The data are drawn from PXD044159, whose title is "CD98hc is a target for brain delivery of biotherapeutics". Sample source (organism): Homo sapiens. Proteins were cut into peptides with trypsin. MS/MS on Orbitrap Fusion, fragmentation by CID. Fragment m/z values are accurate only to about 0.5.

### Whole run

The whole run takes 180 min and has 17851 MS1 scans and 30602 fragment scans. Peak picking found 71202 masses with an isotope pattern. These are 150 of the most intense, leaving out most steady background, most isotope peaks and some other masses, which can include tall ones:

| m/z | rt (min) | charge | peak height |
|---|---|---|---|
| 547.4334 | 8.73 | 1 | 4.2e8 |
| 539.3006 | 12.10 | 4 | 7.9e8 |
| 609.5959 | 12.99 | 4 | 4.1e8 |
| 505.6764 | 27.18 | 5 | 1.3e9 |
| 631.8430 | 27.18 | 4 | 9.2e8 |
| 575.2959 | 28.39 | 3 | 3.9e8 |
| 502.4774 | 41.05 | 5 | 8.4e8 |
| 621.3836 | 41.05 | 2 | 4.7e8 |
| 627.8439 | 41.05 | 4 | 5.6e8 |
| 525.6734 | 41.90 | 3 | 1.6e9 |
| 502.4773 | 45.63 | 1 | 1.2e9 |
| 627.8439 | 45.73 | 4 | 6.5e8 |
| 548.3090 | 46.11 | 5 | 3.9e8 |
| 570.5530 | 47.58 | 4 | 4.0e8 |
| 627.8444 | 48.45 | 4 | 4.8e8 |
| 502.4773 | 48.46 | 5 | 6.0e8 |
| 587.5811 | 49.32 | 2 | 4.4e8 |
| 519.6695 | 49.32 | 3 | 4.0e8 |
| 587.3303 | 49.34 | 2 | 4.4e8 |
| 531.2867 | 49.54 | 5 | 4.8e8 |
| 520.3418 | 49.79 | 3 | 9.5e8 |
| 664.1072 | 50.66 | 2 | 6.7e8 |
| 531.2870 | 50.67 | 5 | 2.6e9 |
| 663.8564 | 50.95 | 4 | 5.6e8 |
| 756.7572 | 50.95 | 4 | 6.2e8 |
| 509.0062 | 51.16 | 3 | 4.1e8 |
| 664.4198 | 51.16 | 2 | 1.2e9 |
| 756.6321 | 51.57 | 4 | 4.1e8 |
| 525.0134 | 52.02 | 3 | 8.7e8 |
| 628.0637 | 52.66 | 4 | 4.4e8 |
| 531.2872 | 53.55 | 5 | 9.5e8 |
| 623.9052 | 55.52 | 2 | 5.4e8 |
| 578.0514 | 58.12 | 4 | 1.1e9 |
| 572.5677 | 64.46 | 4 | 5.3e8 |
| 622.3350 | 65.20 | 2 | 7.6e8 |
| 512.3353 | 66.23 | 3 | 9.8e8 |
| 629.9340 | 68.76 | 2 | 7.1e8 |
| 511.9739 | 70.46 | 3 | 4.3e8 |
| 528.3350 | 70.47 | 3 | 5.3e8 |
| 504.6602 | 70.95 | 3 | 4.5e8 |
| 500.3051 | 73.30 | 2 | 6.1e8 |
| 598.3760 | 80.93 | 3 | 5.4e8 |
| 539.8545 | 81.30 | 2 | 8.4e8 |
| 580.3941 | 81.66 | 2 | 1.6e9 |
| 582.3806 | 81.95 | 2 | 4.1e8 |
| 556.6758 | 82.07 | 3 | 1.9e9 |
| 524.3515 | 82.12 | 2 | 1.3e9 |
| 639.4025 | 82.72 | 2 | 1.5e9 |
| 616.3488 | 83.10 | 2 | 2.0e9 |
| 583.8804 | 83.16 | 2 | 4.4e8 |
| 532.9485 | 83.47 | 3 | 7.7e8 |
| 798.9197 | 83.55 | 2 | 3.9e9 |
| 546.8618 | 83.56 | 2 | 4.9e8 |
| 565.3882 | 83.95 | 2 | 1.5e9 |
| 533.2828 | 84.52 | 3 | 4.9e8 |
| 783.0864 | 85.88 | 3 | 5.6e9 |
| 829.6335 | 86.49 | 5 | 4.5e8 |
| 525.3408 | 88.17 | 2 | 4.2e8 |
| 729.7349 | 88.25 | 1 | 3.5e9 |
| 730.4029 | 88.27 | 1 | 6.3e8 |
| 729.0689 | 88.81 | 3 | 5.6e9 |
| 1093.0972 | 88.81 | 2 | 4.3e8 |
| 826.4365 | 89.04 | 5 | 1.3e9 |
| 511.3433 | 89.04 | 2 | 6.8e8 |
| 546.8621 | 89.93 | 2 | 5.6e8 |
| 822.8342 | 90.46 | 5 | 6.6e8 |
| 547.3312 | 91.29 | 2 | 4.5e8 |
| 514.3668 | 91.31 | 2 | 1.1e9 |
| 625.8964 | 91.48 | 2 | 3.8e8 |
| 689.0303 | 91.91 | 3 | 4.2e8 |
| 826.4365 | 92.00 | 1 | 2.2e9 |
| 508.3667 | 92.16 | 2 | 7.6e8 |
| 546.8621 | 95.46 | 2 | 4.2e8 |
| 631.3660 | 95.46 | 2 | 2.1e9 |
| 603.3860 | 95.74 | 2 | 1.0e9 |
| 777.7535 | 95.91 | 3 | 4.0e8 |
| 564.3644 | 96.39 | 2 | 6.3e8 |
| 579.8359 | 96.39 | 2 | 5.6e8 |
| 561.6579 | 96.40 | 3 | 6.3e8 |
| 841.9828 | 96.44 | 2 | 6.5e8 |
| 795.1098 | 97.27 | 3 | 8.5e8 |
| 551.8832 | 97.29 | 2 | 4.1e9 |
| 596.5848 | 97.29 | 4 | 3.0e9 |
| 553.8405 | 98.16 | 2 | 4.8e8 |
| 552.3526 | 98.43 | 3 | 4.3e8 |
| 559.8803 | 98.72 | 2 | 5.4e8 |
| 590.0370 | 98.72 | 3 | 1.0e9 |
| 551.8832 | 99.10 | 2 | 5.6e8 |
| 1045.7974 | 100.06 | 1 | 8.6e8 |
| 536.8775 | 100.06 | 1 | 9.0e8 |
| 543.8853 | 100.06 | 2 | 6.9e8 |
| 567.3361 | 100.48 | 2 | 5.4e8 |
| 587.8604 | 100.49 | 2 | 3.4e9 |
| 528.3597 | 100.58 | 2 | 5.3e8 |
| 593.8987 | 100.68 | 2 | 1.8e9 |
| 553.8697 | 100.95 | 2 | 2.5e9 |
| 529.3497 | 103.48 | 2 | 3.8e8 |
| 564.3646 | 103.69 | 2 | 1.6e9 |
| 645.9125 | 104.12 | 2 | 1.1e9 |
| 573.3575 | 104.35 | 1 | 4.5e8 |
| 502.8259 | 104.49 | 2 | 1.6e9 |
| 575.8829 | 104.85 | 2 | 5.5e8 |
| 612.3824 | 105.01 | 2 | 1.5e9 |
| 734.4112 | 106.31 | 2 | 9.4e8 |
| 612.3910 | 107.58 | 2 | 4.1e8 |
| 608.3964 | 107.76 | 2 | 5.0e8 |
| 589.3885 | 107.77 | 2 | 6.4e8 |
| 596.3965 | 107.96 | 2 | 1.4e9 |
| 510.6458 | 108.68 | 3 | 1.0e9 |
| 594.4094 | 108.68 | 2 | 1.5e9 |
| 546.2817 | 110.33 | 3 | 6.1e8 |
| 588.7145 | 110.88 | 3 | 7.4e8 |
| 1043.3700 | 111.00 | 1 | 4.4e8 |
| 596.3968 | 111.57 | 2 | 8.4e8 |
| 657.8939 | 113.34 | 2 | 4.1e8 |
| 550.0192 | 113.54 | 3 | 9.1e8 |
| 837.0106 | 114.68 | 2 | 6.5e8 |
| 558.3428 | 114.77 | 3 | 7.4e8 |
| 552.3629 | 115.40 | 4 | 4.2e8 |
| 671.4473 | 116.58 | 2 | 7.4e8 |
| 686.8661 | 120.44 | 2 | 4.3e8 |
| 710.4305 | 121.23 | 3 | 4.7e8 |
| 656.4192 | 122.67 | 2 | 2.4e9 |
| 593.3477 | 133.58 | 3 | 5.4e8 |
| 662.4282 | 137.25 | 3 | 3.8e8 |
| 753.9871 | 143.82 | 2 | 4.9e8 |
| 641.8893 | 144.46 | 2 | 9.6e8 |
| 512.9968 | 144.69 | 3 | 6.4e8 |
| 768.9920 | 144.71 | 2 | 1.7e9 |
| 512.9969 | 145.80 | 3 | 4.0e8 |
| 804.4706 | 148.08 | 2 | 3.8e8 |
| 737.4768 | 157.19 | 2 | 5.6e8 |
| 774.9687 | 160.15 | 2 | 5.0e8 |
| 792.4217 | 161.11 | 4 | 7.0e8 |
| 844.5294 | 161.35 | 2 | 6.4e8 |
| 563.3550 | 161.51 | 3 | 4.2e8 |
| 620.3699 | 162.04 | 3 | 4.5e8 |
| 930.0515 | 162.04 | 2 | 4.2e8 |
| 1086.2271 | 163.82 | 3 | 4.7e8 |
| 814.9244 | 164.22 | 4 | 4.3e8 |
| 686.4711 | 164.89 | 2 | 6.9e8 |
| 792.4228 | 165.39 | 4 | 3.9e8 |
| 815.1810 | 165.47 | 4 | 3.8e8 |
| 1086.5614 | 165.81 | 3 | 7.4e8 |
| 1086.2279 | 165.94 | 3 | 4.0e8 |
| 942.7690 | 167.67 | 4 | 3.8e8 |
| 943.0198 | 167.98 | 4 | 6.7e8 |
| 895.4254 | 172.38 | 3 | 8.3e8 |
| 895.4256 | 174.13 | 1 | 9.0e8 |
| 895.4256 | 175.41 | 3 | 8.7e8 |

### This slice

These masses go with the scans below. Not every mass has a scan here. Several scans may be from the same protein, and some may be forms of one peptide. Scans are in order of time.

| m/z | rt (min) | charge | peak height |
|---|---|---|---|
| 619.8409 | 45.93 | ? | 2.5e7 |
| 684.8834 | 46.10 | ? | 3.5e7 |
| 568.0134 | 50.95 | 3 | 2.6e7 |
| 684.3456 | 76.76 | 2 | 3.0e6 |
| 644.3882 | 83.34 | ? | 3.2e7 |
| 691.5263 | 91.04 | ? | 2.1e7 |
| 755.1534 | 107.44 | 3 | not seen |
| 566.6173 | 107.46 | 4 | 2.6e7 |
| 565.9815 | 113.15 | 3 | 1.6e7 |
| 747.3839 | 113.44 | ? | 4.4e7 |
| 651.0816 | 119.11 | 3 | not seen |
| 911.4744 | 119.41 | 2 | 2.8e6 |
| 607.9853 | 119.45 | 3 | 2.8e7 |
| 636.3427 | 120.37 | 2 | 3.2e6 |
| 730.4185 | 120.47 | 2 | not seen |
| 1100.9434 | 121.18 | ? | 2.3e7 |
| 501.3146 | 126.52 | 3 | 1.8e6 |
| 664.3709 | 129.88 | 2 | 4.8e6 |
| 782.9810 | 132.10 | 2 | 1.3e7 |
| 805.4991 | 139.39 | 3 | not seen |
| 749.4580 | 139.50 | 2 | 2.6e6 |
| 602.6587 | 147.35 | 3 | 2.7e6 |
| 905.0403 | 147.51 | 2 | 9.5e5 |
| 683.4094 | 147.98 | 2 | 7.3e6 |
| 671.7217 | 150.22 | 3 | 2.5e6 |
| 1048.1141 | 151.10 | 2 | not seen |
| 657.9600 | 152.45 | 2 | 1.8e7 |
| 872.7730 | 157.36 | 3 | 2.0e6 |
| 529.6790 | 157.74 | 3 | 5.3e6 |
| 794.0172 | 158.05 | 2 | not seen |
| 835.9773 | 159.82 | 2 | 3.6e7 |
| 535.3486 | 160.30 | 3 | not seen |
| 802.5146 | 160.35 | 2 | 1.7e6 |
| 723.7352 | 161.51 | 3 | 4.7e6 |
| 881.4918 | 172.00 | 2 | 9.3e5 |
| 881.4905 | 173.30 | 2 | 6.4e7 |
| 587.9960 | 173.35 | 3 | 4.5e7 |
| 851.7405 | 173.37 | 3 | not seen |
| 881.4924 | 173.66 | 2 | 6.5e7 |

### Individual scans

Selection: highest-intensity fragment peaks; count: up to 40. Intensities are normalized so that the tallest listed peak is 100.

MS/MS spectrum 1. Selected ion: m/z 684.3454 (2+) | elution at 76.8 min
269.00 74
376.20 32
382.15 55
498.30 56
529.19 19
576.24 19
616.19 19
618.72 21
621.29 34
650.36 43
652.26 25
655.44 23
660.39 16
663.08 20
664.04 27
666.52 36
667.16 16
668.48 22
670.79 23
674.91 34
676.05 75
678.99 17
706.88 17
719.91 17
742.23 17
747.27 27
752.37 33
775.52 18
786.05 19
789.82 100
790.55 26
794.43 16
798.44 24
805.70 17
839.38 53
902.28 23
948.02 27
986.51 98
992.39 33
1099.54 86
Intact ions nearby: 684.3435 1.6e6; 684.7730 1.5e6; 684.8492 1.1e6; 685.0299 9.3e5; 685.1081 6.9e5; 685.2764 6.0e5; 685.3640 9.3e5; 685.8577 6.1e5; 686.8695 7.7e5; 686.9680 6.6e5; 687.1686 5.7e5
Marked peaks: 376.20 (y1 +K(tmt)), 621.29 (y3 +NM), 752.37 (y4 +M), 839.38 (y5 +S), 986.51 (y6 +F), 1099.54 (y7 +I), 618.72 (y8^2 +H), 269.00 (b2 +MH), 382.15 (b3 +I), 529.19 (b4 +F), 616.19 (b5 +S), 747.27 (b6 +M), 992.39 (b8 +NM)
Match: MHIFSMNMK(tmt)
Match probability: 0.99
From: SUMO-activating enzyme subunit 2 (UBA2, Q9UBT2)

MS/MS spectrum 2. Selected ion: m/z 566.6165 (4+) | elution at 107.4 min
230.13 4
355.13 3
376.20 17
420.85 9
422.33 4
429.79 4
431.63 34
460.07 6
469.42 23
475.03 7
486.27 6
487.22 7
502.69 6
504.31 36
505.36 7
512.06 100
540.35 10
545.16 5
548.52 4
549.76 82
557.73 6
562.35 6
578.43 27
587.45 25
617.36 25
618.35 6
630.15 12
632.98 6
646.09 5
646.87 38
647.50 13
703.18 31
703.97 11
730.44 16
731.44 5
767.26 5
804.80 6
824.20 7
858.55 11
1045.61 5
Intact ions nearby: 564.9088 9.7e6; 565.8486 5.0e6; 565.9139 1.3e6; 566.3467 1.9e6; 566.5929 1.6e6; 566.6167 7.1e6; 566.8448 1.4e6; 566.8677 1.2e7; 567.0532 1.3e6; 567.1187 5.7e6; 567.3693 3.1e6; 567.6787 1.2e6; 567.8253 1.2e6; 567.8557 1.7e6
Marked peaks: 376.20 (y1 +K(tmt)), 504.31 (y2 +Q), 617.36 (y3 +L), 730.44 (y4 +L), 858.55 (y5 +Q), 429.79 (y5^2), 578.43 (b6^2), 646.87 (b7^2 +H), 431.63 (b7^3), 703.18 (b8^2 +I), 469.42 (b8^3), 512.06 (b9^3 +Q), 824.20 (b10^2 +L), 549.76 (b10^3), 587.45 (b11^3 +L), 630.15 (b12^3 +Q), 487.22 (y2-NH3), 505.36 (y2 iso1), 618.35 (y3 iso1), 731.44 (y4 iso1)
Match: (tmt)-VIEK(tmt)VQHIQLLQK(tmt)
Match probability: 0.99
From: Fibrinogen alpha chain (FGA, P02671)

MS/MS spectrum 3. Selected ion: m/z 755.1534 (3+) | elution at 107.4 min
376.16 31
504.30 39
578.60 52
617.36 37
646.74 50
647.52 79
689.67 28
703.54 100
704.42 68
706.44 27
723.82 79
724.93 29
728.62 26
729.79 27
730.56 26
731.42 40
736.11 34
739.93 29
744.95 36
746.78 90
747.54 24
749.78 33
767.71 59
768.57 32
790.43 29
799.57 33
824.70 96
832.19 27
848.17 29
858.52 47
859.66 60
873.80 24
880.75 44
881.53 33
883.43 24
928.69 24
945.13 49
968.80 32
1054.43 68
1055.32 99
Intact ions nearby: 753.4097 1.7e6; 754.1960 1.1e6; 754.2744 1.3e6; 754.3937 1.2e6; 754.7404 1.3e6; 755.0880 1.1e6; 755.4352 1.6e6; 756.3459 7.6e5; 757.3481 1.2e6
Same neutral mass as scan 2, at another charge and at about the same time. Recurring here: that scan's b6^2, b7^2, b8^2, y1, y2, y3 and y5.
Marked peaks: 376.16 (y1 +K(tmt)), 504.30 (y2 +Q), 617.36 (y3 +L), 858.52 (y5 +QL), 928.69 (b4), 578.60 (b6^2 +VQ), 646.74 (b7^2 +H), 703.54 (b8^2 +I), 767.71 (b9^2 +Q), 880.75 (b11^2 +LL)
Match: (tmt)-VIEK(tmt)VQHIQLLQK(tmt)
Match probability: 0.99
From: Fibrinogen alpha chain (FGA, P02671)

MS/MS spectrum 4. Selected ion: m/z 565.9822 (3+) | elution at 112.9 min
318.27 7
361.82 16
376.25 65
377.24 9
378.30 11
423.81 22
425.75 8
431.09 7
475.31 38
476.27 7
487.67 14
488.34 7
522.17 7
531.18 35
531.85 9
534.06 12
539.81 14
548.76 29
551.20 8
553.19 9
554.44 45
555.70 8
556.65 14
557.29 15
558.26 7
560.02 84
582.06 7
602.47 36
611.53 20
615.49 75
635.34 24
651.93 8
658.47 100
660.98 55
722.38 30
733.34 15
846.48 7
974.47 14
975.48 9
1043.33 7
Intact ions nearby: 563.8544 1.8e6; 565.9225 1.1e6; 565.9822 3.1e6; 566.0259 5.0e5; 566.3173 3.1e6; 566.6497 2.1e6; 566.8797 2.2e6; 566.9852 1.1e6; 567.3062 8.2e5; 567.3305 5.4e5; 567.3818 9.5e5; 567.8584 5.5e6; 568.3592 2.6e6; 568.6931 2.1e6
Marked peaks: 376.25 (y1 +K(tmt)), 475.31 (y2 +V), 635.34 (y3 +C(cam)), 318.27 (y3^2), 722.38 (y4 +S), 361.82 (y4^2), 425.75 (y5^2 +Q), 733.34 (b4), 846.48 (b5 +L), 423.81 (b5^2), 974.47 (b6 +Q), 487.67 (b6^2), 531.18 (b7^2 +S), 611.53 (b8^2 +C(cam)), 660.98 (b9^2 +V), 522.17 (b7-H2O^2), 602.47 (b8-H2O^2), 651.93 (b9-H2O^2), 560.02 (p-H2O^3), 377.24 (y1 iso1), 476.27 (y2 iso1), 975.48 (b6 iso1)
Match: (tmt)-VPFC(cam)LQSC(cam)VK(tmt)
Match probability: 0.90
Competing matches: (tmt)-EQPHQNPYPK(tmt), 0.05

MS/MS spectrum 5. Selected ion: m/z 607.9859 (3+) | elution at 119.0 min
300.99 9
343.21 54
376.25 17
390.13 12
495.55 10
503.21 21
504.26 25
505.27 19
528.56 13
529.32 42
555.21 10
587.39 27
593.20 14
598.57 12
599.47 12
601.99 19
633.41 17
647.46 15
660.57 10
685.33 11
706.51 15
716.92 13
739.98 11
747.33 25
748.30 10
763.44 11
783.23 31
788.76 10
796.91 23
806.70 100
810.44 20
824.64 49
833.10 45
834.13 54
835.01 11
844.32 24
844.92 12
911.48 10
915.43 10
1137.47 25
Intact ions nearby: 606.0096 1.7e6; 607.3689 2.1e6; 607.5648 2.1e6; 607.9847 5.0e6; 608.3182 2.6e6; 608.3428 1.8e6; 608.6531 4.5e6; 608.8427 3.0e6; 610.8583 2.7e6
Marked peaks: 529.32 (y4), 685.33 (y5 +R), 343.21 (y5^2), 660.57 (y10^2), 716.92 (y11^2 +L), 390.13 (b1 +(tmt)-C(cam)), 503.21 (b2 +L), 747.33 (b4 +PF), 1137.47 (b7 +FQD), 647.46 (b8^2 +R), 788.76 (b10^2 +PW), 824.64 (b11^2 +A), 601.99 (p-H2O^3), 748.30 (b4 iso1)
Match: (tmt)-C(cam)LPFFQDRPWAR
Match probability: 0.99
From: Laminin subunit gamma-3 (LAMC3, Q9Y6N6)

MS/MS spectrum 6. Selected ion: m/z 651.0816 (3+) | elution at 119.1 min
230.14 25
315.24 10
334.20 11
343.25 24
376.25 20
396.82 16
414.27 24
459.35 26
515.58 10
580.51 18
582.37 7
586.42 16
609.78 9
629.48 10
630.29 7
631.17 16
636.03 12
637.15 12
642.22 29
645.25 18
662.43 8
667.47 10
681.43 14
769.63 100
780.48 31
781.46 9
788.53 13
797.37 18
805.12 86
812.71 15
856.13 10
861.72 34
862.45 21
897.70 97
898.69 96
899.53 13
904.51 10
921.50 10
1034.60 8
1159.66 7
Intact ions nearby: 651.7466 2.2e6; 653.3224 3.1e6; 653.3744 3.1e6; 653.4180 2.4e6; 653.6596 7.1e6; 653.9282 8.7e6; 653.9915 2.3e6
Marked peaks: 376.25 (y1 +K(tmt)), 396.82 (y4^2 +LFR), 921.50 (y5 +E), 1034.60 (y6 +I), 586.42 (y7^2 +H), 636.03 (y8^2 +V), 769.63 (y11^2 +PAV), 805.12 (y12^2 +A), 343.25 (b1 +(tmt)-I), 414.27 (b2 +A), 582.37 (b4 +PA), 681.43 (b5 +V), 780.48 (b6 +V), 459.35 (b7^2 +H), 1159.66 (b9 +IE), 580.51 (b9^2), 788.53 (b12^2 +LFR), 662.43 (y3-NH3), 904.51 (y5-NH3), 315.24 (a1), 645.25 (p-H2O^3), 781.46 (b6 iso1)
Match: (tmt)-IAPAVVHIELFRK(tmt)
Match probability: 0.99
From: Serine protease HTRA1 (HTRA1, Q92743)

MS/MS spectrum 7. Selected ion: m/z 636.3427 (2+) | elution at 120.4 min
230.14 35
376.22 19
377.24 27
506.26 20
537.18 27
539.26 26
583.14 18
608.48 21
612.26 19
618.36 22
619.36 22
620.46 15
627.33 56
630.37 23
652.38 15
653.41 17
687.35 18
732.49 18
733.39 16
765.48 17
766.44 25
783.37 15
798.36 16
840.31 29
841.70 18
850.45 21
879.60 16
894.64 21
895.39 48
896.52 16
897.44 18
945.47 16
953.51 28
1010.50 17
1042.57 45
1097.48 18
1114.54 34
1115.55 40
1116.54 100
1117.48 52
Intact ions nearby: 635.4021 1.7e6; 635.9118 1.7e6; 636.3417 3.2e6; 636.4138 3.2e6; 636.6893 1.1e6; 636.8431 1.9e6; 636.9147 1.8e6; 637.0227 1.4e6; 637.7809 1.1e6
Marked peaks: 895.39 (y8), 377.24 (b1 +(tmt)-F), 537.18 (b2 +C(cam)), 783.37 (b4 +VF), 840.31 (b5 +G), 953.51 (b6 +L), 1010.50 (b7 +G), 1097.48 (b8 +S), 618.36 (b3-H2O or y6-H2O), 627.33 (p-H2O^2), 896.52 (y8 iso1)
Match: (tmt)-FC(cam)VFGLGSR
Match probability: 0.99
From: Nitric oxide synthase 3 (NOS3, P29474)

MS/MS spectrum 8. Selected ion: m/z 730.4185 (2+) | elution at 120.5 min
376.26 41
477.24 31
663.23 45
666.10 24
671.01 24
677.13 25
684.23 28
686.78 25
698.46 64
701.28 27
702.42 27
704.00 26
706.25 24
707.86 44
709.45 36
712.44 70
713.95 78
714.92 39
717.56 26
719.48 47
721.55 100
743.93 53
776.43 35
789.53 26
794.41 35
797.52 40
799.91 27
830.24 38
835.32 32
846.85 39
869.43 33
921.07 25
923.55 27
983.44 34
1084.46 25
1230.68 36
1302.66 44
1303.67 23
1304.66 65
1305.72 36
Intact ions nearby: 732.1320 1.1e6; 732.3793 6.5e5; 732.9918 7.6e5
Marked peaks: 376.26 (y1 +K(tmt)), 477.24 (y2 +T), 663.23 (y3 +W), 776.43 (y4 +L), 923.55 (y5 +F), 684.23 (b4), 797.52 (b5 +L), 983.44 (b6 +W), 1084.46 (b7 +T), 666.10 (b4-H2O), 721.55 (p-H2O^2)
Match: (tmt)-SGYFLWTK(tmt)
Match probability: 0.99
From: C-myc promoter-binding protein (DENND4A, Q7Z401)

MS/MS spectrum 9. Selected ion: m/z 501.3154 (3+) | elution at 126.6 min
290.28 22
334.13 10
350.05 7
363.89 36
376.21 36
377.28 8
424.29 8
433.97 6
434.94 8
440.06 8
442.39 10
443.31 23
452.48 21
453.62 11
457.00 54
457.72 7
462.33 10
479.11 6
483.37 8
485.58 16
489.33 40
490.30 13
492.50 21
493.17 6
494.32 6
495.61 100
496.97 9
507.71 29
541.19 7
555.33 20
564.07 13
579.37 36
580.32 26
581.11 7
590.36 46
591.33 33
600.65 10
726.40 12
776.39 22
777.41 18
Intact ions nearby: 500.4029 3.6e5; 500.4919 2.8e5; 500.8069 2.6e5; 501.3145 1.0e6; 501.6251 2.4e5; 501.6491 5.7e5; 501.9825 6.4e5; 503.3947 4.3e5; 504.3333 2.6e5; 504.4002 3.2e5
Marked peaks: 376.21 (y1 +K(tmt)), 489.33 (y2 +L), 590.36 (y3 +T), 776.39 (y4 +W), 462.33 (y5^2 +F), 442.39 (b2 +(tmt)-VL), 579.37 (b3 +H), 290.28 (b3^2), 726.40 (b4 +F), 363.89 (b4^2), 457.00 (b5^2 +W), 507.71 (b6^2 +T), 564.07 (b7^2 +L), 424.29 (b2-H2O), 495.61 (p-H2O^3), 377.28 (y1 iso1), 490.30 (y2 iso1)
Match: (tmt)-VLHFWTLK(tmt)
Match probability: 0.99
From: Kalirin (KALRN, O60229)

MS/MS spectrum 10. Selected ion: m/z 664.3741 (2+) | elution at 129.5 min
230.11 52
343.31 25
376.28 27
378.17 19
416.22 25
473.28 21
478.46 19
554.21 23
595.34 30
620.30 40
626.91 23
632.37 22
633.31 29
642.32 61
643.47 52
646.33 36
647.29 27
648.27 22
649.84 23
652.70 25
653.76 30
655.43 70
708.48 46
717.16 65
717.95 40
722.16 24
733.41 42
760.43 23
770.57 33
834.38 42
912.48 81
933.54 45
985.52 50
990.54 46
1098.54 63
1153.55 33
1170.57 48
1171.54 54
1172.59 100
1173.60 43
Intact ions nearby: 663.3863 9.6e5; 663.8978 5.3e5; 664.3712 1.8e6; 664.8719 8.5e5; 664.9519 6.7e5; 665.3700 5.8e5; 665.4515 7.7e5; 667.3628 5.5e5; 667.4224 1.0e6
Marked peaks: 595.34 (y5), 708.48 (y6 +I), 912.48 (y8 +GF), 416.22 (b1 +(tmt)-W), 473.28 (b2 +G), 620.30 (b3 +F), 733.41 (b4 +I), 834.38 (b5 +T), 933.54 (b6 +V), 990.54 (b7 +G), 1153.55 (b8 +Y), 378.17 (y3-NH3), 655.43 (p-H2O^2)
Match: (tmt)-WGFITVGYR
Match probability: 0.99
From: BTB/POZ domain-containing protein KCTD16 (KCTD16, Q68DU8)

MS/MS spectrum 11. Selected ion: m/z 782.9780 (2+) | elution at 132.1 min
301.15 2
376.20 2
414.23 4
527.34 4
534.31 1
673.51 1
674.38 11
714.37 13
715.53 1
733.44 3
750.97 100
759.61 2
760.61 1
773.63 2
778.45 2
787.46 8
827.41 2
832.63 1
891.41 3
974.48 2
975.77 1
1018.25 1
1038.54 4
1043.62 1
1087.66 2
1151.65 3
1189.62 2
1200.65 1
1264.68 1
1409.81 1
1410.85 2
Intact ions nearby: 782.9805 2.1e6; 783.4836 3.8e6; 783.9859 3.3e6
Marked peaks: 376.20 (y1 +K(tmt)), 534.31 (y3 +SA), 891.41 (y6 +LPM(ox)), 1038.54 (y7 +F), 1151.65 (y8 +L), 301.15 (b1 +(tmt)-A), 414.23 (b2 +I), 527.34 (b3 +L), 674.38 (b4 +F), 787.46 (b5 +L), 1189.62 (b9)
Match: (tmt)-AILFLPM(ox)SAK(tmt)
Match probability: 0.99
From: Fibroblast growth factor 2 (FGF2, P09038)

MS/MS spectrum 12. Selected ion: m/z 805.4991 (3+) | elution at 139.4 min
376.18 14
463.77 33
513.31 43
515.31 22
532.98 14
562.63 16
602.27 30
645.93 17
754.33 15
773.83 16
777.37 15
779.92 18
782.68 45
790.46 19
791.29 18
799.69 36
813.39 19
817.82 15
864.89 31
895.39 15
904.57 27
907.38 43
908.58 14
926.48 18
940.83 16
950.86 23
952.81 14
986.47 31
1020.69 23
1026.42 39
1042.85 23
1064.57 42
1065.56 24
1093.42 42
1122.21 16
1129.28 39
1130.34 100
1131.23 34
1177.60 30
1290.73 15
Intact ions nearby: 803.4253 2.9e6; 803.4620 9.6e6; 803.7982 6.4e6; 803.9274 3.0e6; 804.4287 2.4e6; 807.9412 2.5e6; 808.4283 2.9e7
Marked peaks: 376.18 (y1 +K(tmt)), 904.57 (y4 +GNK(tmt)), 1064.57 (y5 +C(cam)), 532.98 (y5^2), 1177.60 (y6 +L), 1290.73 (y7 +I), 645.93 (y7^2), 907.38 (y12^2), 950.86 (y13^2 +S), 986.47 (y14^2 +A), 1042.85 (y15^2 +L), 515.31 (b3 +(tmt)-TLA), 602.27 (b4 +S), 813.39 (b6 +PN), 926.48 (b7 +I), 513.31 (b8^2 +V), 562.63 (b9^2 +V), 799.69 (p-H2O^3), 1065.56 (y5 iso1)
Match: (tmt)-TLASPNIVVILC(cam)GNK(tmt)K(tmt)
Match probability: 0.99
From: Ras-related protein Rab-4B (RAB4B, P61018)

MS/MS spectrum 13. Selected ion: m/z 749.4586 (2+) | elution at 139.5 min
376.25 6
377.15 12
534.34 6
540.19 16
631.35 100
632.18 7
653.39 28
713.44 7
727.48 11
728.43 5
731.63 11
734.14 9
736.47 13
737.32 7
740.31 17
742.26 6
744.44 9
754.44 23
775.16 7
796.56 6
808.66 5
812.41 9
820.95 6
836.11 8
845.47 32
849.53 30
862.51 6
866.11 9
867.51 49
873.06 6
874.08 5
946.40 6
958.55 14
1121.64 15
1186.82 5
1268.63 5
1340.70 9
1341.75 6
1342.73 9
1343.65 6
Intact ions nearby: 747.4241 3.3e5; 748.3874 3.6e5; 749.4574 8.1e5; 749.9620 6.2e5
Marked peaks: 376.25 (y1 +K(tmt)), 534.34 (y3 +GT), 631.35 (y4 +P), 744.44 (y5 +L), 845.47 (y6 +T), 958.55 (y7 +L), 1121.64 (y8 +Y), 377.15 (b1 +(tmt)-F), 540.19 (b2 +Y), 653.39 (b3 +L), 754.44 (b4 +T), 867.51 (b5 +L), 727.48 (y5-NH3), 736.47 (b4-H2O), 849.53 (b5-H2O), 946.40 (b6-H2O), 740.31 (p-H2O^2), 632.18 (y4 iso1), 728.43 (y5-NH3 iso1), 737.32 (b4-H2O iso1)
Match: (tmt)-FYLTLPGTK(tmt)
Match probability: 0.99
From: Dedicator of cytokinesis protein 5 (DOCK5, Q9H7D0)

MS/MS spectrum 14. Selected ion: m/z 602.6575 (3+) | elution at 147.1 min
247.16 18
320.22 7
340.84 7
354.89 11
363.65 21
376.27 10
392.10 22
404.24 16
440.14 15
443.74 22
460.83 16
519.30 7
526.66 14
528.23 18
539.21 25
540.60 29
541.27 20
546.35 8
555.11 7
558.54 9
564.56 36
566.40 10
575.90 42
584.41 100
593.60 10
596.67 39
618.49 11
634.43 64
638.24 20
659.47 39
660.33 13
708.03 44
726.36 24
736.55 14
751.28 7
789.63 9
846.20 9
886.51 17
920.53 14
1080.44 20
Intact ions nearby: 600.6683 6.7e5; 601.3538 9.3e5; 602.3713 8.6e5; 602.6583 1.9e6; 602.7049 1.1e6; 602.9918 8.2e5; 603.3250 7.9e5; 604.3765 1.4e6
Marked peaks: 392.10 (y3 +GC(cam)R), 539.21 (y4 +F), 638.24 (y5 +V), 376.27 (y6^2 +L), 1080.44 (y9 +PMT), 540.60 (y9^2), 726.36 (b5), 363.65 (b5^2), 634.43 (b10^2), 708.03 (b11^2 +F), 736.55 (b12^2 +G), 519.30 (b8-H2O^2), 575.90 (b9-H2O^2), 528.23 (b3 or b8^2), 596.67 (p-H2O^3)
Match: (tmt)-GLQPTPMTLVFGC(cam)R
Match probability: 0.90
From: Nitric oxide synthase 3 (NOS3, P29474)

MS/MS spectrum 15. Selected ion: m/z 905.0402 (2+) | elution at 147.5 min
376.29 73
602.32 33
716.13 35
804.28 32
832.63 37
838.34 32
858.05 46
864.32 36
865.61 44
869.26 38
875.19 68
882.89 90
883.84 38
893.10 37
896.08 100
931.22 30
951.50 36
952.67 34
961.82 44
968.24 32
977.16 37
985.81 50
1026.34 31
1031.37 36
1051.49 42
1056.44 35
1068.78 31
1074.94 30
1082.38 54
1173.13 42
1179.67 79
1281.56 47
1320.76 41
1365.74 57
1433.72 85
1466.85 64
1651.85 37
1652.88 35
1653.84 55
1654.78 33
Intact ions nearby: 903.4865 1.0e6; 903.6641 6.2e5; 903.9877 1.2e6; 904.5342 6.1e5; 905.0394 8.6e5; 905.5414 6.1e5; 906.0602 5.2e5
Marked peaks: 376.29 (y1 +K(tmt)), 1179.67 (y8), 1365.74 (y9 +W), 1466.85 (y10 +T), 951.50 (b6), 1320.76 (b9 +QQL), 1433.72 (b10 +L), 602.32 (a3 or y3), 896.08 (p-H2O^2)
Match: (tmt)-LTWGTYQQLLK(tmt)
Match probability: 0.99
From: Golgi-associated kinase 1B (GASK1B, Q6UWH4)

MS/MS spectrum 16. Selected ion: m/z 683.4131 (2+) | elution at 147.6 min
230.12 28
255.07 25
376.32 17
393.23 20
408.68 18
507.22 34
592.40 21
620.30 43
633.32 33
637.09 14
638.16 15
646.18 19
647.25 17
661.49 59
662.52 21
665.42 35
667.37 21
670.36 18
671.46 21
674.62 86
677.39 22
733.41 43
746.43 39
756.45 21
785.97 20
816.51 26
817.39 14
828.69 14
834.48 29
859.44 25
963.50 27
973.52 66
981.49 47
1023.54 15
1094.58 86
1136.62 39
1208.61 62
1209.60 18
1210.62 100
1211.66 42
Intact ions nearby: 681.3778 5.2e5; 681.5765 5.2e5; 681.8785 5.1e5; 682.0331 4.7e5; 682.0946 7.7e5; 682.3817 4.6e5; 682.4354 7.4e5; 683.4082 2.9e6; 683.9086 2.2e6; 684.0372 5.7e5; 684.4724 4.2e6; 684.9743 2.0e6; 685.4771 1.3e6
Marked peaks: 633.32 (y5), 746.43 (y6 +I), 859.44 (y7 +I), 973.52 (y8 +N), 393.23 (b1 +(tmt)-Y), 507.22 (b2 +N), 620.30 (b3 +I), 733.41 (b4 +I), 834.48 (b5 +T), 981.49 (b6 +F), 1094.58 (b7 +L), 255.07 (y2-NH3), 816.51 (b5-H2O), 963.50 (b6-H2O), 592.40 (a3), 674.62 (p-H2O^2)
Match: (tmt)-YNIITFLPR
Match probability: 0.90
From: Phospholipid-transporting ATPase IA (ATP8A1, Q9Y2Q0)

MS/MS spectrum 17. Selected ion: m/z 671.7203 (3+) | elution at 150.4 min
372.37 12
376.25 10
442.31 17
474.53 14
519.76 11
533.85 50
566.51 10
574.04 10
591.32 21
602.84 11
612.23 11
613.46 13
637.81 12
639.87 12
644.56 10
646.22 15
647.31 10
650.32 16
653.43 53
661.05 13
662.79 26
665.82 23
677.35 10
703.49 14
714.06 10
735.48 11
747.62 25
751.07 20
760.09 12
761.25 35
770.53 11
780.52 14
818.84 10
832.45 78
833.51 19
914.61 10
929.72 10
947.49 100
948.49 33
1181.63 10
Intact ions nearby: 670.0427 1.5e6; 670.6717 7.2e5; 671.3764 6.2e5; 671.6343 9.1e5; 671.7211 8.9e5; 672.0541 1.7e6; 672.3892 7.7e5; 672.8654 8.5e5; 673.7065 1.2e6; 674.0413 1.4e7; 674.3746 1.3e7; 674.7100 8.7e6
Marked peaks: 703.49 (y6), 947.49 (y8 +PF), 474.53 (y8^2), 1181.63 (y10 +PH), 591.32 (y10^2), 818.84 (y15^2), 761.25 (b5), 832.45 (b6 +A), 533.85 (b8^2 +PH), 665.82 (p-H2O^3), 833.51 (b6 iso1), 948.49 (y8 iso1)
Match: (tmt)-FGLTLAPHPFNITISR
Match probability: 0.90
From: Cytochrome P450 2U1 (CYP2U1, Q7Z449)

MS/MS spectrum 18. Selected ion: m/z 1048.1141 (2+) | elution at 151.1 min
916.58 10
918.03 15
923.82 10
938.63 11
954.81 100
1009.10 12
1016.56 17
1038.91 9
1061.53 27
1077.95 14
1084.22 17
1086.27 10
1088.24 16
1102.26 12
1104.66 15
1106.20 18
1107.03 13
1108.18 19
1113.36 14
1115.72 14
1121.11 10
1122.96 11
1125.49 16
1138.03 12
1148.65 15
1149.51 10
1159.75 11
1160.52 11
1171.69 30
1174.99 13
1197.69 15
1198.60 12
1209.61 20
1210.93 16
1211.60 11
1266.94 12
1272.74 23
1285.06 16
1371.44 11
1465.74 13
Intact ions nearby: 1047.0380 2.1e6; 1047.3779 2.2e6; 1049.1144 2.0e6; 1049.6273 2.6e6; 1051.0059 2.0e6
Marked peaks: 1465.74 (y10)
Match: (tmt)-STLVHSLFLTDLYK(tmt)
Match probability: 0.60
Competing matches: (tmt)-APQVRAASAPAK(tmt)ESPR selected as M+1, 0.10
From: Septin-5 (SEPTIN5, Q99719), if the peptide is right

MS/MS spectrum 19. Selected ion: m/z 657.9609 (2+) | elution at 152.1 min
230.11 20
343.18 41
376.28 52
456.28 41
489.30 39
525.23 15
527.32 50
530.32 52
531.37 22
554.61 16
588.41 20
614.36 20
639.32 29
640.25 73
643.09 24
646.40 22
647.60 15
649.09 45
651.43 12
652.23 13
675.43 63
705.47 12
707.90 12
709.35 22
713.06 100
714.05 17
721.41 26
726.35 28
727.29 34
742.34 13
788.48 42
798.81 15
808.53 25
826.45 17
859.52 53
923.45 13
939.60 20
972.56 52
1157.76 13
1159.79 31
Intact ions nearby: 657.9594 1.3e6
Marked peaks: 376.28 (y1 +K(tmt)), 489.30 (y2 +L), 588.41 (y3 +V), 675.43 (y4 +S), 788.48 (y5 +I), 859.52 (y6 +A), 972.56 (y7 +I), 343.18 (b1 +(tmt)-L), 456.28 (b2 +I), 527.32 (b3 +A), 727.29 (b5 +IS), 826.45 (b6 +V), 939.60 (b7 +L), 709.35 (b5-H2O), 808.53 (b6-H2O), 649.09 (p-H2O^2)
Match: (tmt)-LIAISVLK(tmt)
Match probability: 0.99
From: Dedicator of cytokinesis protein 9 (DOCK9, Q9BZ29)

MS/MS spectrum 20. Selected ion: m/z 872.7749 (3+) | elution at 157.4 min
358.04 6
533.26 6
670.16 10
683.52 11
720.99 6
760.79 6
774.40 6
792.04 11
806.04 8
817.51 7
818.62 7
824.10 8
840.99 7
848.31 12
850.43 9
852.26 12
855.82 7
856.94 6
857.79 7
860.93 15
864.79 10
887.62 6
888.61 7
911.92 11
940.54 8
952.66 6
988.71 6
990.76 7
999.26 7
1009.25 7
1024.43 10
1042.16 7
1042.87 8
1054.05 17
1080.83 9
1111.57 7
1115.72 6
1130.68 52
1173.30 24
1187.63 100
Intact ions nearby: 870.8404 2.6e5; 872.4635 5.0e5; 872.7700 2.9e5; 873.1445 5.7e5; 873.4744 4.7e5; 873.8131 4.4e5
Marked peaks: 533.26 (y4), 670.16 (y5 +H), 817.51 (y6 +F), 888.61 (y7 +A), 864.79 (b14^2), 1042.87 (b17^2 +AFH), 1173.30 (b19^2 +FN), 1111.57 (y20-H2O^2)
Match: (tmt)-FAVDFQTGFSGNDIAFHFNPR
Match probability: 0.45
Competing matches: (tmt)-FAVNFQTGFSGNDIAFHFNPR selected as M+1, 0.40
From: Galectin-9B (LGALS9B, Q3B8N2) (or a close relative), if the peptide is right

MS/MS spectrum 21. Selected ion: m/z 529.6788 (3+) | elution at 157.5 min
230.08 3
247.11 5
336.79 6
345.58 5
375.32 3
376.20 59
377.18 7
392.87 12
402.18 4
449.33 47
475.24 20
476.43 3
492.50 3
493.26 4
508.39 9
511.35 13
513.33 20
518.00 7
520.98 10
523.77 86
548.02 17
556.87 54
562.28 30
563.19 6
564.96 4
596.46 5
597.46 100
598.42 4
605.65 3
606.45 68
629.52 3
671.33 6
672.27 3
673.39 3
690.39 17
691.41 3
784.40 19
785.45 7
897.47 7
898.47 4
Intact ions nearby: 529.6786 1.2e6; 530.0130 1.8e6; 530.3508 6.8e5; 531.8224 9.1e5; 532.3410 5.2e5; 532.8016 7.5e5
Marked peaks: 376.20 (y1 +K(tmt)), 475.24 (y2 +V), 562.28 (y3 +S), 690.39 (y4 +Q), 402.18 (y5^2 +I), 671.33 (b5), 784.40 (b6 +L), 392.87 (b6^2), 897.47 (b7 +I), 449.33 (b7^2), 513.33 (b8^2 +Q), 556.87 (b9^2 +S), 606.45 (b10^2 +V), 548.02 (b9-H2O^2), 597.46 (b10-H2O^2), 523.77 (p-H2O^3), 377.18 (y1 iso1), 476.43 (y2 iso1), 563.19 (y3 iso1), 691.41 (y4 iso1)
Match: (tmt)-TIVGALIQSVK(tmt)
Match probability: 0.99
From: Sodium channel protein type 3 subunit alpha (SCN3A, Q9NY46) (or a close relative)

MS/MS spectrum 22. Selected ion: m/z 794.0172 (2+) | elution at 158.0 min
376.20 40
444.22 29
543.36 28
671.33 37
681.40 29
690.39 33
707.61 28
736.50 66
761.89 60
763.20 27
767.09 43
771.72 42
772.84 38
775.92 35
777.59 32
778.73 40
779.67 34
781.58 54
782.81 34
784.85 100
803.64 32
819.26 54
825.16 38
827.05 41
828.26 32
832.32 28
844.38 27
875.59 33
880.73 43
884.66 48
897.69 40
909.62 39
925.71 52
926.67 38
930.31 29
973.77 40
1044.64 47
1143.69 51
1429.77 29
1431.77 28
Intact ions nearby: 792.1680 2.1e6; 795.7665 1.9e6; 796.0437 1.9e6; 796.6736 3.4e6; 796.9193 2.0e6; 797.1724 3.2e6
The same neutral mass as scan 21, in a different charge state. Recurring here: scan 21's b5, b7, y1 and y4.
Marked peaks: 376.20 (y1 +K(tmt)), 690.39 (y4 +QSV), 803.64 (y5 +I), 1044.64 (y8 +GAL), 1143.69 (y9 +V), 444.22 (b2 +(tmt)-TI), 543.36 (b3 +V), 671.33 (b5 +GA), 897.69 (b7 +LI), 784.85 (p-H2O^2)
Match: (tmt)-TIVGALIQSVK(tmt)
Match probability: 0.99
From: Sodium channel protein type 3 subunit alpha (SCN3A, Q9NY46) (or a close relative)

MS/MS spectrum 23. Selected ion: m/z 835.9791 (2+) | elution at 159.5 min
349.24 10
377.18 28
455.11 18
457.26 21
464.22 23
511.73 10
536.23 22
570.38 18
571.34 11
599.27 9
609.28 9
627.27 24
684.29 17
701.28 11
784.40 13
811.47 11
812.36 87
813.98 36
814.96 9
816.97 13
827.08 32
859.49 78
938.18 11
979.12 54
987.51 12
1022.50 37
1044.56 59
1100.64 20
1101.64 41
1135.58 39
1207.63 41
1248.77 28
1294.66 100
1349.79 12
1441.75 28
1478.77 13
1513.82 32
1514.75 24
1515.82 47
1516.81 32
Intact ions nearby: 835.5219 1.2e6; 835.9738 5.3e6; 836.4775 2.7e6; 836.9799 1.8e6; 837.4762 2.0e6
Marked peaks: 536.23 (y4), 859.49 (y7 +PLI), 987.51 (y8 +Q), 1044.56 (y9 +G), 1207.63 (y10 +Y), 1294.66 (y11 +S), 377.18 (b1 +(tmt)-F), 464.22 (b2 +S), 627.27 (b3 +Y), 684.29 (b4 +G), 812.36 (b5 +Q), 1022.50 (b7 +PL), 1135.58 (b8 +I), 1248.77 (b9 +L), 1349.79 (b10 +T), 609.28 (b3-H2O), 1478.77 (b11-H2O), 349.24 (a1), 599.27 (a3), 784.40 (a5), 827.08 (p-H2O^2)
Match: (tmt)-FSYGQPLILTFR
Match probability: 0.99
From: Laminin subunit gamma-3 (LAMC3, Q9Y6N6)

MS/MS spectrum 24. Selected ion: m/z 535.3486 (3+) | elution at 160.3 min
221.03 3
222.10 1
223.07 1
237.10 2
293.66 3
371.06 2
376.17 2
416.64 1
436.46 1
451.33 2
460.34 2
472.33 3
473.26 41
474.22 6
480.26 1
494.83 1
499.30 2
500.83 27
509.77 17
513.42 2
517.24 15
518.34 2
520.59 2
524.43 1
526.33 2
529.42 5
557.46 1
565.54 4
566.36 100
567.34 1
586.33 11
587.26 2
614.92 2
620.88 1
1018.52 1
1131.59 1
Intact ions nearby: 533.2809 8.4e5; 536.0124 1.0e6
Marked peaks: 473.26 (y2 +PK(tmt)), 586.33 (y3 +L), 293.66 (y3^2), 566.36 (b5^2), 500.83 (b4-H2O^2 or y6-NH3^2), 509.77 (b4^2 or y6^2), 529.42 (p-H2O^3), 474.22 (y2 iso1)
Match: (tmt)-K(tmt)FHFLPK(tmt)
Match probability: 0.70
Competing matches: (tmt)-IFSVGVSVLPK(tmt), 0.10

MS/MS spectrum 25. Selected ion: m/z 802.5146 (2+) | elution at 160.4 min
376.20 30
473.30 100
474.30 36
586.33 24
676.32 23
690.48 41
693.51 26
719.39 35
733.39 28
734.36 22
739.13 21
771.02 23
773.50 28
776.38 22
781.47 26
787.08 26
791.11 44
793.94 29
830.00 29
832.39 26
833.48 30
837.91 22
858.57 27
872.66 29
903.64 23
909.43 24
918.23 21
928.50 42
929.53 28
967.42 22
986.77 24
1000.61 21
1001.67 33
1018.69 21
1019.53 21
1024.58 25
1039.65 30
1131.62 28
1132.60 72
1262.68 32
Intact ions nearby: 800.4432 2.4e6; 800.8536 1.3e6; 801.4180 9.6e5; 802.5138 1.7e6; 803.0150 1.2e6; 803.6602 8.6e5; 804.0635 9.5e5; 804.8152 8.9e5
Marked peaks: 376.20 (y1 +K(tmt)), 473.30 (y2 +P), 586.33 (y3 +L), 928.50 (y7), 676.32 (b4), 733.39 (b5 +G), 832.39 (b6 +V), 1018.69 (b8 +SV), 1131.62 (b9 +L), 1000.61 (b8-H2O), 474.30 (y2 iso1), 929.53 (y7 iso1)
Match: (tmt)-IFSVGVSVLPK(tmt)
Match probability: 0.99
From: Protein KHNYN (KHNYN, O15037)

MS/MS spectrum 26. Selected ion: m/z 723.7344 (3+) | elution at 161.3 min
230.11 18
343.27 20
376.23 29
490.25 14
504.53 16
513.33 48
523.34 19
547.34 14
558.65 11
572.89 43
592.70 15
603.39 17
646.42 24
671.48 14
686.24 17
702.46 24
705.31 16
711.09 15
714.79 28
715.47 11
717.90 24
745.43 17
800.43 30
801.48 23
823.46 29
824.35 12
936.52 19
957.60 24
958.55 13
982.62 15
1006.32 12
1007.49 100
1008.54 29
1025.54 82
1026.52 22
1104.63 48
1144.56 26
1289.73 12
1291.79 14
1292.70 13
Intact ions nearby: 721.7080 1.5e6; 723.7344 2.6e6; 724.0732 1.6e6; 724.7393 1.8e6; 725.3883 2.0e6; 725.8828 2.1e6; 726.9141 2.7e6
Marked peaks: 376.23 (y1 +K(tmt)), 523.34 (y2 +F), 800.43 (y4 +NY), 1025.54 (y6 +PQ), 513.33 (y6^2), 823.46 (b5), 936.52 (b6 +L), 504.53 (b7^2 +A), 1144.56 (b8 +H), 572.89 (b8^2), 1007.49 (b7 or y6-H2O), 717.90 (p-H2O^3), 824.35 (b5 iso1), 1026.52 (y6 iso1)
Match: (tmt)-AFFEVLAHPQNYFK(tmt)
Match probability: 0.99
From: Signal peptide, CUB and EGF-like domain-containing protein 3 (SCUBE3, Q8IX30)

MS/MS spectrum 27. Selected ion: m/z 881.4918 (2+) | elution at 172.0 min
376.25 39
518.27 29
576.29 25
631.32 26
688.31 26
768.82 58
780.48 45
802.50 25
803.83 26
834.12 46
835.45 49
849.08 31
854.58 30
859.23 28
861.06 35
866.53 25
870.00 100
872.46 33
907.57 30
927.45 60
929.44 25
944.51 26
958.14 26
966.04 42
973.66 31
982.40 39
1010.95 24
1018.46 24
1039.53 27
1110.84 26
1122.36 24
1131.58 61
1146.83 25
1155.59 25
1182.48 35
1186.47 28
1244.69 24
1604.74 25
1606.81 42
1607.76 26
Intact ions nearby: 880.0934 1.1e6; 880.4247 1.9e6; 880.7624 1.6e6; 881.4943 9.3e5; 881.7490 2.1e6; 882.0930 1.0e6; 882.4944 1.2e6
Marked peaks: 376.25 (y1 +K(tmt)), 576.29 (y3 +SI), 780.48 (y5 +GF), 927.45 (y6 +F), 1131.58 (y8 +GF), 1244.69 (y9 +L), 518.27 (b2 +(tmt)-C(cam)Q), 631.32 (b3 +L), 688.31 (b4 +G), 835.45 (b5 +F), 982.40 (b6 +F), 1039.53 (b7 +G), 1186.47 (b8 +F), 872.46 (p-H2O^2)
Match: (tmt)-C(cam)QLGFFGFSIK(tmt)
Match probability: 0.99
From: Laminin subunit gamma-3 (LAMC3, Q9Y6N6)

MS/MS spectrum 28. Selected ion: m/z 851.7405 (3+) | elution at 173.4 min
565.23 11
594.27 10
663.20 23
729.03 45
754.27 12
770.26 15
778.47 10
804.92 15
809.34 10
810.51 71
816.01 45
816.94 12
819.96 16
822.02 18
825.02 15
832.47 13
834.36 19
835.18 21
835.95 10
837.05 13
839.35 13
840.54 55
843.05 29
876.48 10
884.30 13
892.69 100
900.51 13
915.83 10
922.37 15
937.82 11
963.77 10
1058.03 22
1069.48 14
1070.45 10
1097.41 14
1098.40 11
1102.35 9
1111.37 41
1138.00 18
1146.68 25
Marked peaks: none made
Match: no confident match

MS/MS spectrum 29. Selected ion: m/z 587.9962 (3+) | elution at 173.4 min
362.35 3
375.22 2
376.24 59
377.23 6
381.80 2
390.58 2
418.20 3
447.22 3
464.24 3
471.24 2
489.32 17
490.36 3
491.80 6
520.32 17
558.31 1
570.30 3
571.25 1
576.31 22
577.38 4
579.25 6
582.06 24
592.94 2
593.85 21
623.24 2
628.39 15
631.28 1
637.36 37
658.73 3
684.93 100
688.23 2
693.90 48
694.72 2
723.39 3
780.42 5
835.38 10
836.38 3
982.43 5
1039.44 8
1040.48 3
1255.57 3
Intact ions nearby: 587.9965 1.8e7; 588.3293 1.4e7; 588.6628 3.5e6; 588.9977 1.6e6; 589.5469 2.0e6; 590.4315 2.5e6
The same neutral mass as scan 27, at another charge. Shared peaks include that scan's b3, b4, b5, b6, b7, y1, y3 and y5.
Marked peaks: 376.24 (y1 +K(tmt)), 489.32 (y2 +I), 576.31 (y3 +S), 723.39 (y4 +F), 780.42 (y5 +G), 390.58 (y5^2), 464.24 (y6^2 +F), 631.28 (b3 +(tmt)-C(cam)QL), 688.23 (b4 +G), 835.38 (b5 +F), 418.20 (b5^2), 982.43 (b6 +F), 491.80 (b6^2), 1039.44 (b7 +G), 520.32 (b7^2), 593.85 (b8^2 +F), 637.36 (b9^2 +S), 693.90 (b10^2 +I), 1255.57 (b9-H2O), 628.39 (b9-H2O^2), 684.93 (b10-H2O^2), 582.06 (p-H2O^3), 377.23 (y1 iso1), 490.36 (y2 iso1), 577.38 (y3 iso1), 836.38 (b5 iso1), 1040.48 (b7 iso1)
Match: (tmt)-C(cam)QLGFFGFSIK(tmt)
Match probability: 0.99
From: Laminin subunit gamma-3 (LAMC3, Q9Y6N6)

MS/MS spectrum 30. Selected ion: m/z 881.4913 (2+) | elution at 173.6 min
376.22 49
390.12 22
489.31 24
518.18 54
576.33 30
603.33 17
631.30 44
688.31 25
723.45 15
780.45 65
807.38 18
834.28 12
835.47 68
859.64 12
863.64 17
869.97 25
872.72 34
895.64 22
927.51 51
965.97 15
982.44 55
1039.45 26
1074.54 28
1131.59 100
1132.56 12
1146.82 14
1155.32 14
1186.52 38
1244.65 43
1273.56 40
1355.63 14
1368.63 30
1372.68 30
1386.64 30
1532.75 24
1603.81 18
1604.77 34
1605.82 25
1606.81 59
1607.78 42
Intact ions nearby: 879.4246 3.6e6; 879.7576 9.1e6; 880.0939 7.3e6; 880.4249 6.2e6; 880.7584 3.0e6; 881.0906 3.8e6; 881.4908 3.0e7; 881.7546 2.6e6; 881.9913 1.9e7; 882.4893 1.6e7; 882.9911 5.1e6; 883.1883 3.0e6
Same precursor as scan 27, but 2 min later. Shared peaks include scan 27's b7, b8, y1, y3, y5, y6, y8 and y9.
Marked peaks: 376.22 (y1 +K(tmt)), 489.31 (y2 +I), 576.33 (y3 +S), 723.45 (y4 +F), 780.45 (y5 +G), 927.51 (y6 +F), 1074.54 (y7 +F), 1131.59 (y8 +G), 1244.65 (y9 +L), 1372.68 (y10 +Q), 390.12 (b1 +(tmt)-C(cam)), 518.18 (b2 +Q), 631.30 (b3 +L), 688.31 (b4 +G), 835.47 (b5 +F), 982.44 (b6 +F), 1039.45 (b7 +G), 1186.52 (b8 +F), 1273.56 (b9 +S), 1386.64 (b10 +I), 1355.63 (y10-NH3), 1368.63 (b10-H2O), 603.33 (a3), 807.38 (a5), 872.72 (p-H2O^2), 1132.56 (y8 iso1)
Match: (tmt)-C(cam)QLGFFGFSIK(tmt)
Match probability: 0.99
From: Laminin subunit gamma-3 (LAMC3, Q9Y6N6)

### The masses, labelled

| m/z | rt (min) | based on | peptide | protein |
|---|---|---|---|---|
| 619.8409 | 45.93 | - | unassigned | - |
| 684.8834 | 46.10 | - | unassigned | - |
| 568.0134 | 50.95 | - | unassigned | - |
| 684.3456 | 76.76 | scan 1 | MHIFSMNMK(tmt) | UBA2 |
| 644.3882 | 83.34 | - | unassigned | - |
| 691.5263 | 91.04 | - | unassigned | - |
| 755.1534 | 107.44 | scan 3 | (tmt)-VIEK(tmt)VQHIQLLQK(tmt) | FGA |
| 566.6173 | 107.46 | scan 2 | (tmt)-VIEK(tmt)VQHIQLLQK(tmt) | FGA |
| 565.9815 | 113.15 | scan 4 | (tmt)-VPFC(cam)LQSC(cam)VK(tmt) | - |
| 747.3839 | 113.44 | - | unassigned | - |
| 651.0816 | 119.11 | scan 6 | (tmt)-IAPAVVHIELFRK(tmt) | HTRA1 |
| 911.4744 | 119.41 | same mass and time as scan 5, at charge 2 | (tmt)-C(cam)LPFFQDRPWAR | LAMC3 |
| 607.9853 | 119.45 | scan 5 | (tmt)-C(cam)LPFFQDRPWAR | LAMC3 |
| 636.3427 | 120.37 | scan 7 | (tmt)-FC(cam)VFGLGSR | NOS3 |
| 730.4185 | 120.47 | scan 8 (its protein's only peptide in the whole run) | (tmt)-SGYFLWTK(tmt) | DENND4A (rests on one peptide) |
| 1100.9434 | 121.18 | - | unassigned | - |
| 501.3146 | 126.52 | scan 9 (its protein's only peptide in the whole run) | (tmt)-VLHFWTLK(tmt) | KALRN (rests on one peptide) |
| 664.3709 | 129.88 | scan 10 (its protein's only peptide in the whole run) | (tmt)-WGFITVGYR | KCTD16 (rests on one peptide) |
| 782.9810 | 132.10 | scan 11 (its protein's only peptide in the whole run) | (tmt)-AILFLPM(ox)SAK(tmt) | FGF2 (rests on one peptide) |
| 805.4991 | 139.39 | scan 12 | (tmt)-TLASPNIVVILC(cam)GNK(tmt)K(tmt) | RAB4B |
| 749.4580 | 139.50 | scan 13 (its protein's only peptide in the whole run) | (tmt)-FYLTLPGTK(tmt) | DOCK5 (rests on one peptide) |
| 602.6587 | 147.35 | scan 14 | (tmt)-GLQPTPMTLVFGC(cam)R | NOS3 |
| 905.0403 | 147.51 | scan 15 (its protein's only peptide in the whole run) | (tmt)-LTWGTYQQLLK(tmt) | GASK1B (rests on one peptide) |
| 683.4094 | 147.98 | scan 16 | (tmt)-YNIITFLPR | ATP8A1 |
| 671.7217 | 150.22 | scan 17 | (tmt)-FGLTLAPHPFNITISR | CYP2U1 |
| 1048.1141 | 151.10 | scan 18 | (tmt)-STLVHSLFLTDLYK(tmt) (uncertain) | SEPTIN5, if the peptide is right |
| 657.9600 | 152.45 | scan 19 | (tmt)-LIAISVLK(tmt) | DOCK9 |
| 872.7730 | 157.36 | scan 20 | (tmt)-FAVDFQTGFSGNDIAFHFNPR (only a guess) | LGALS9B (or a close relative), if the peptide is right |
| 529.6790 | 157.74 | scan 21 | (tmt)-TIVGALIQSVK(tmt) | SCN3A (or a close relative) |
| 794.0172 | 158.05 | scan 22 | (tmt)-TIVGALIQSVK(tmt) | SCN3A (or a close relative) |
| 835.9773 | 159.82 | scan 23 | (tmt)-FSYGQPLILTFR | LAMC3 |
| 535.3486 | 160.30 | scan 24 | (tmt)-K(tmt)FHFLPK(tmt) (uncertain) | - |
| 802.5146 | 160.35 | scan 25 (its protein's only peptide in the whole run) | (tmt)-IFSVGVSVLPK(tmt) | KHNYN (rests on one peptide) |
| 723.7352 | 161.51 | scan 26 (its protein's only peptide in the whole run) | (tmt)-AFFEVLAHPQNYFK(tmt) | SCUBE3 (rests on one peptide) |
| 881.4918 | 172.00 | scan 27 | (tmt)-C(cam)QLGFFGFSIK(tmt) | LAMC3 |
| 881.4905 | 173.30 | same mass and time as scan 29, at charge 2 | (tmt)-C(cam)QLGFFGFSIK(tmt) | LAMC3 |
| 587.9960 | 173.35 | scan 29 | (tmt)-C(cam)QLGFFGFSIK(tmt) | LAMC3 |
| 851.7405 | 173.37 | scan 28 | unassigned | - |
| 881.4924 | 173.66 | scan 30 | (tmt)-C(cam)QLGFFGFSIK(tmt) | LAMC3 |

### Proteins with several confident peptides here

- Scans 5, 23, 27, 29 and 30: 3 peptides of Laminin subunit gamma-3 (LAMC3, Q9Y6N6). These scans cover residues 304-315, 552-563 and 950-960 of its 1575 residues.
- Scans 7 and 14: 2 peptides of Nitric oxide synthase 3 (NOS3, P29474). These scans cover residues 647-655 and 1036-1049 of its 1203 residues.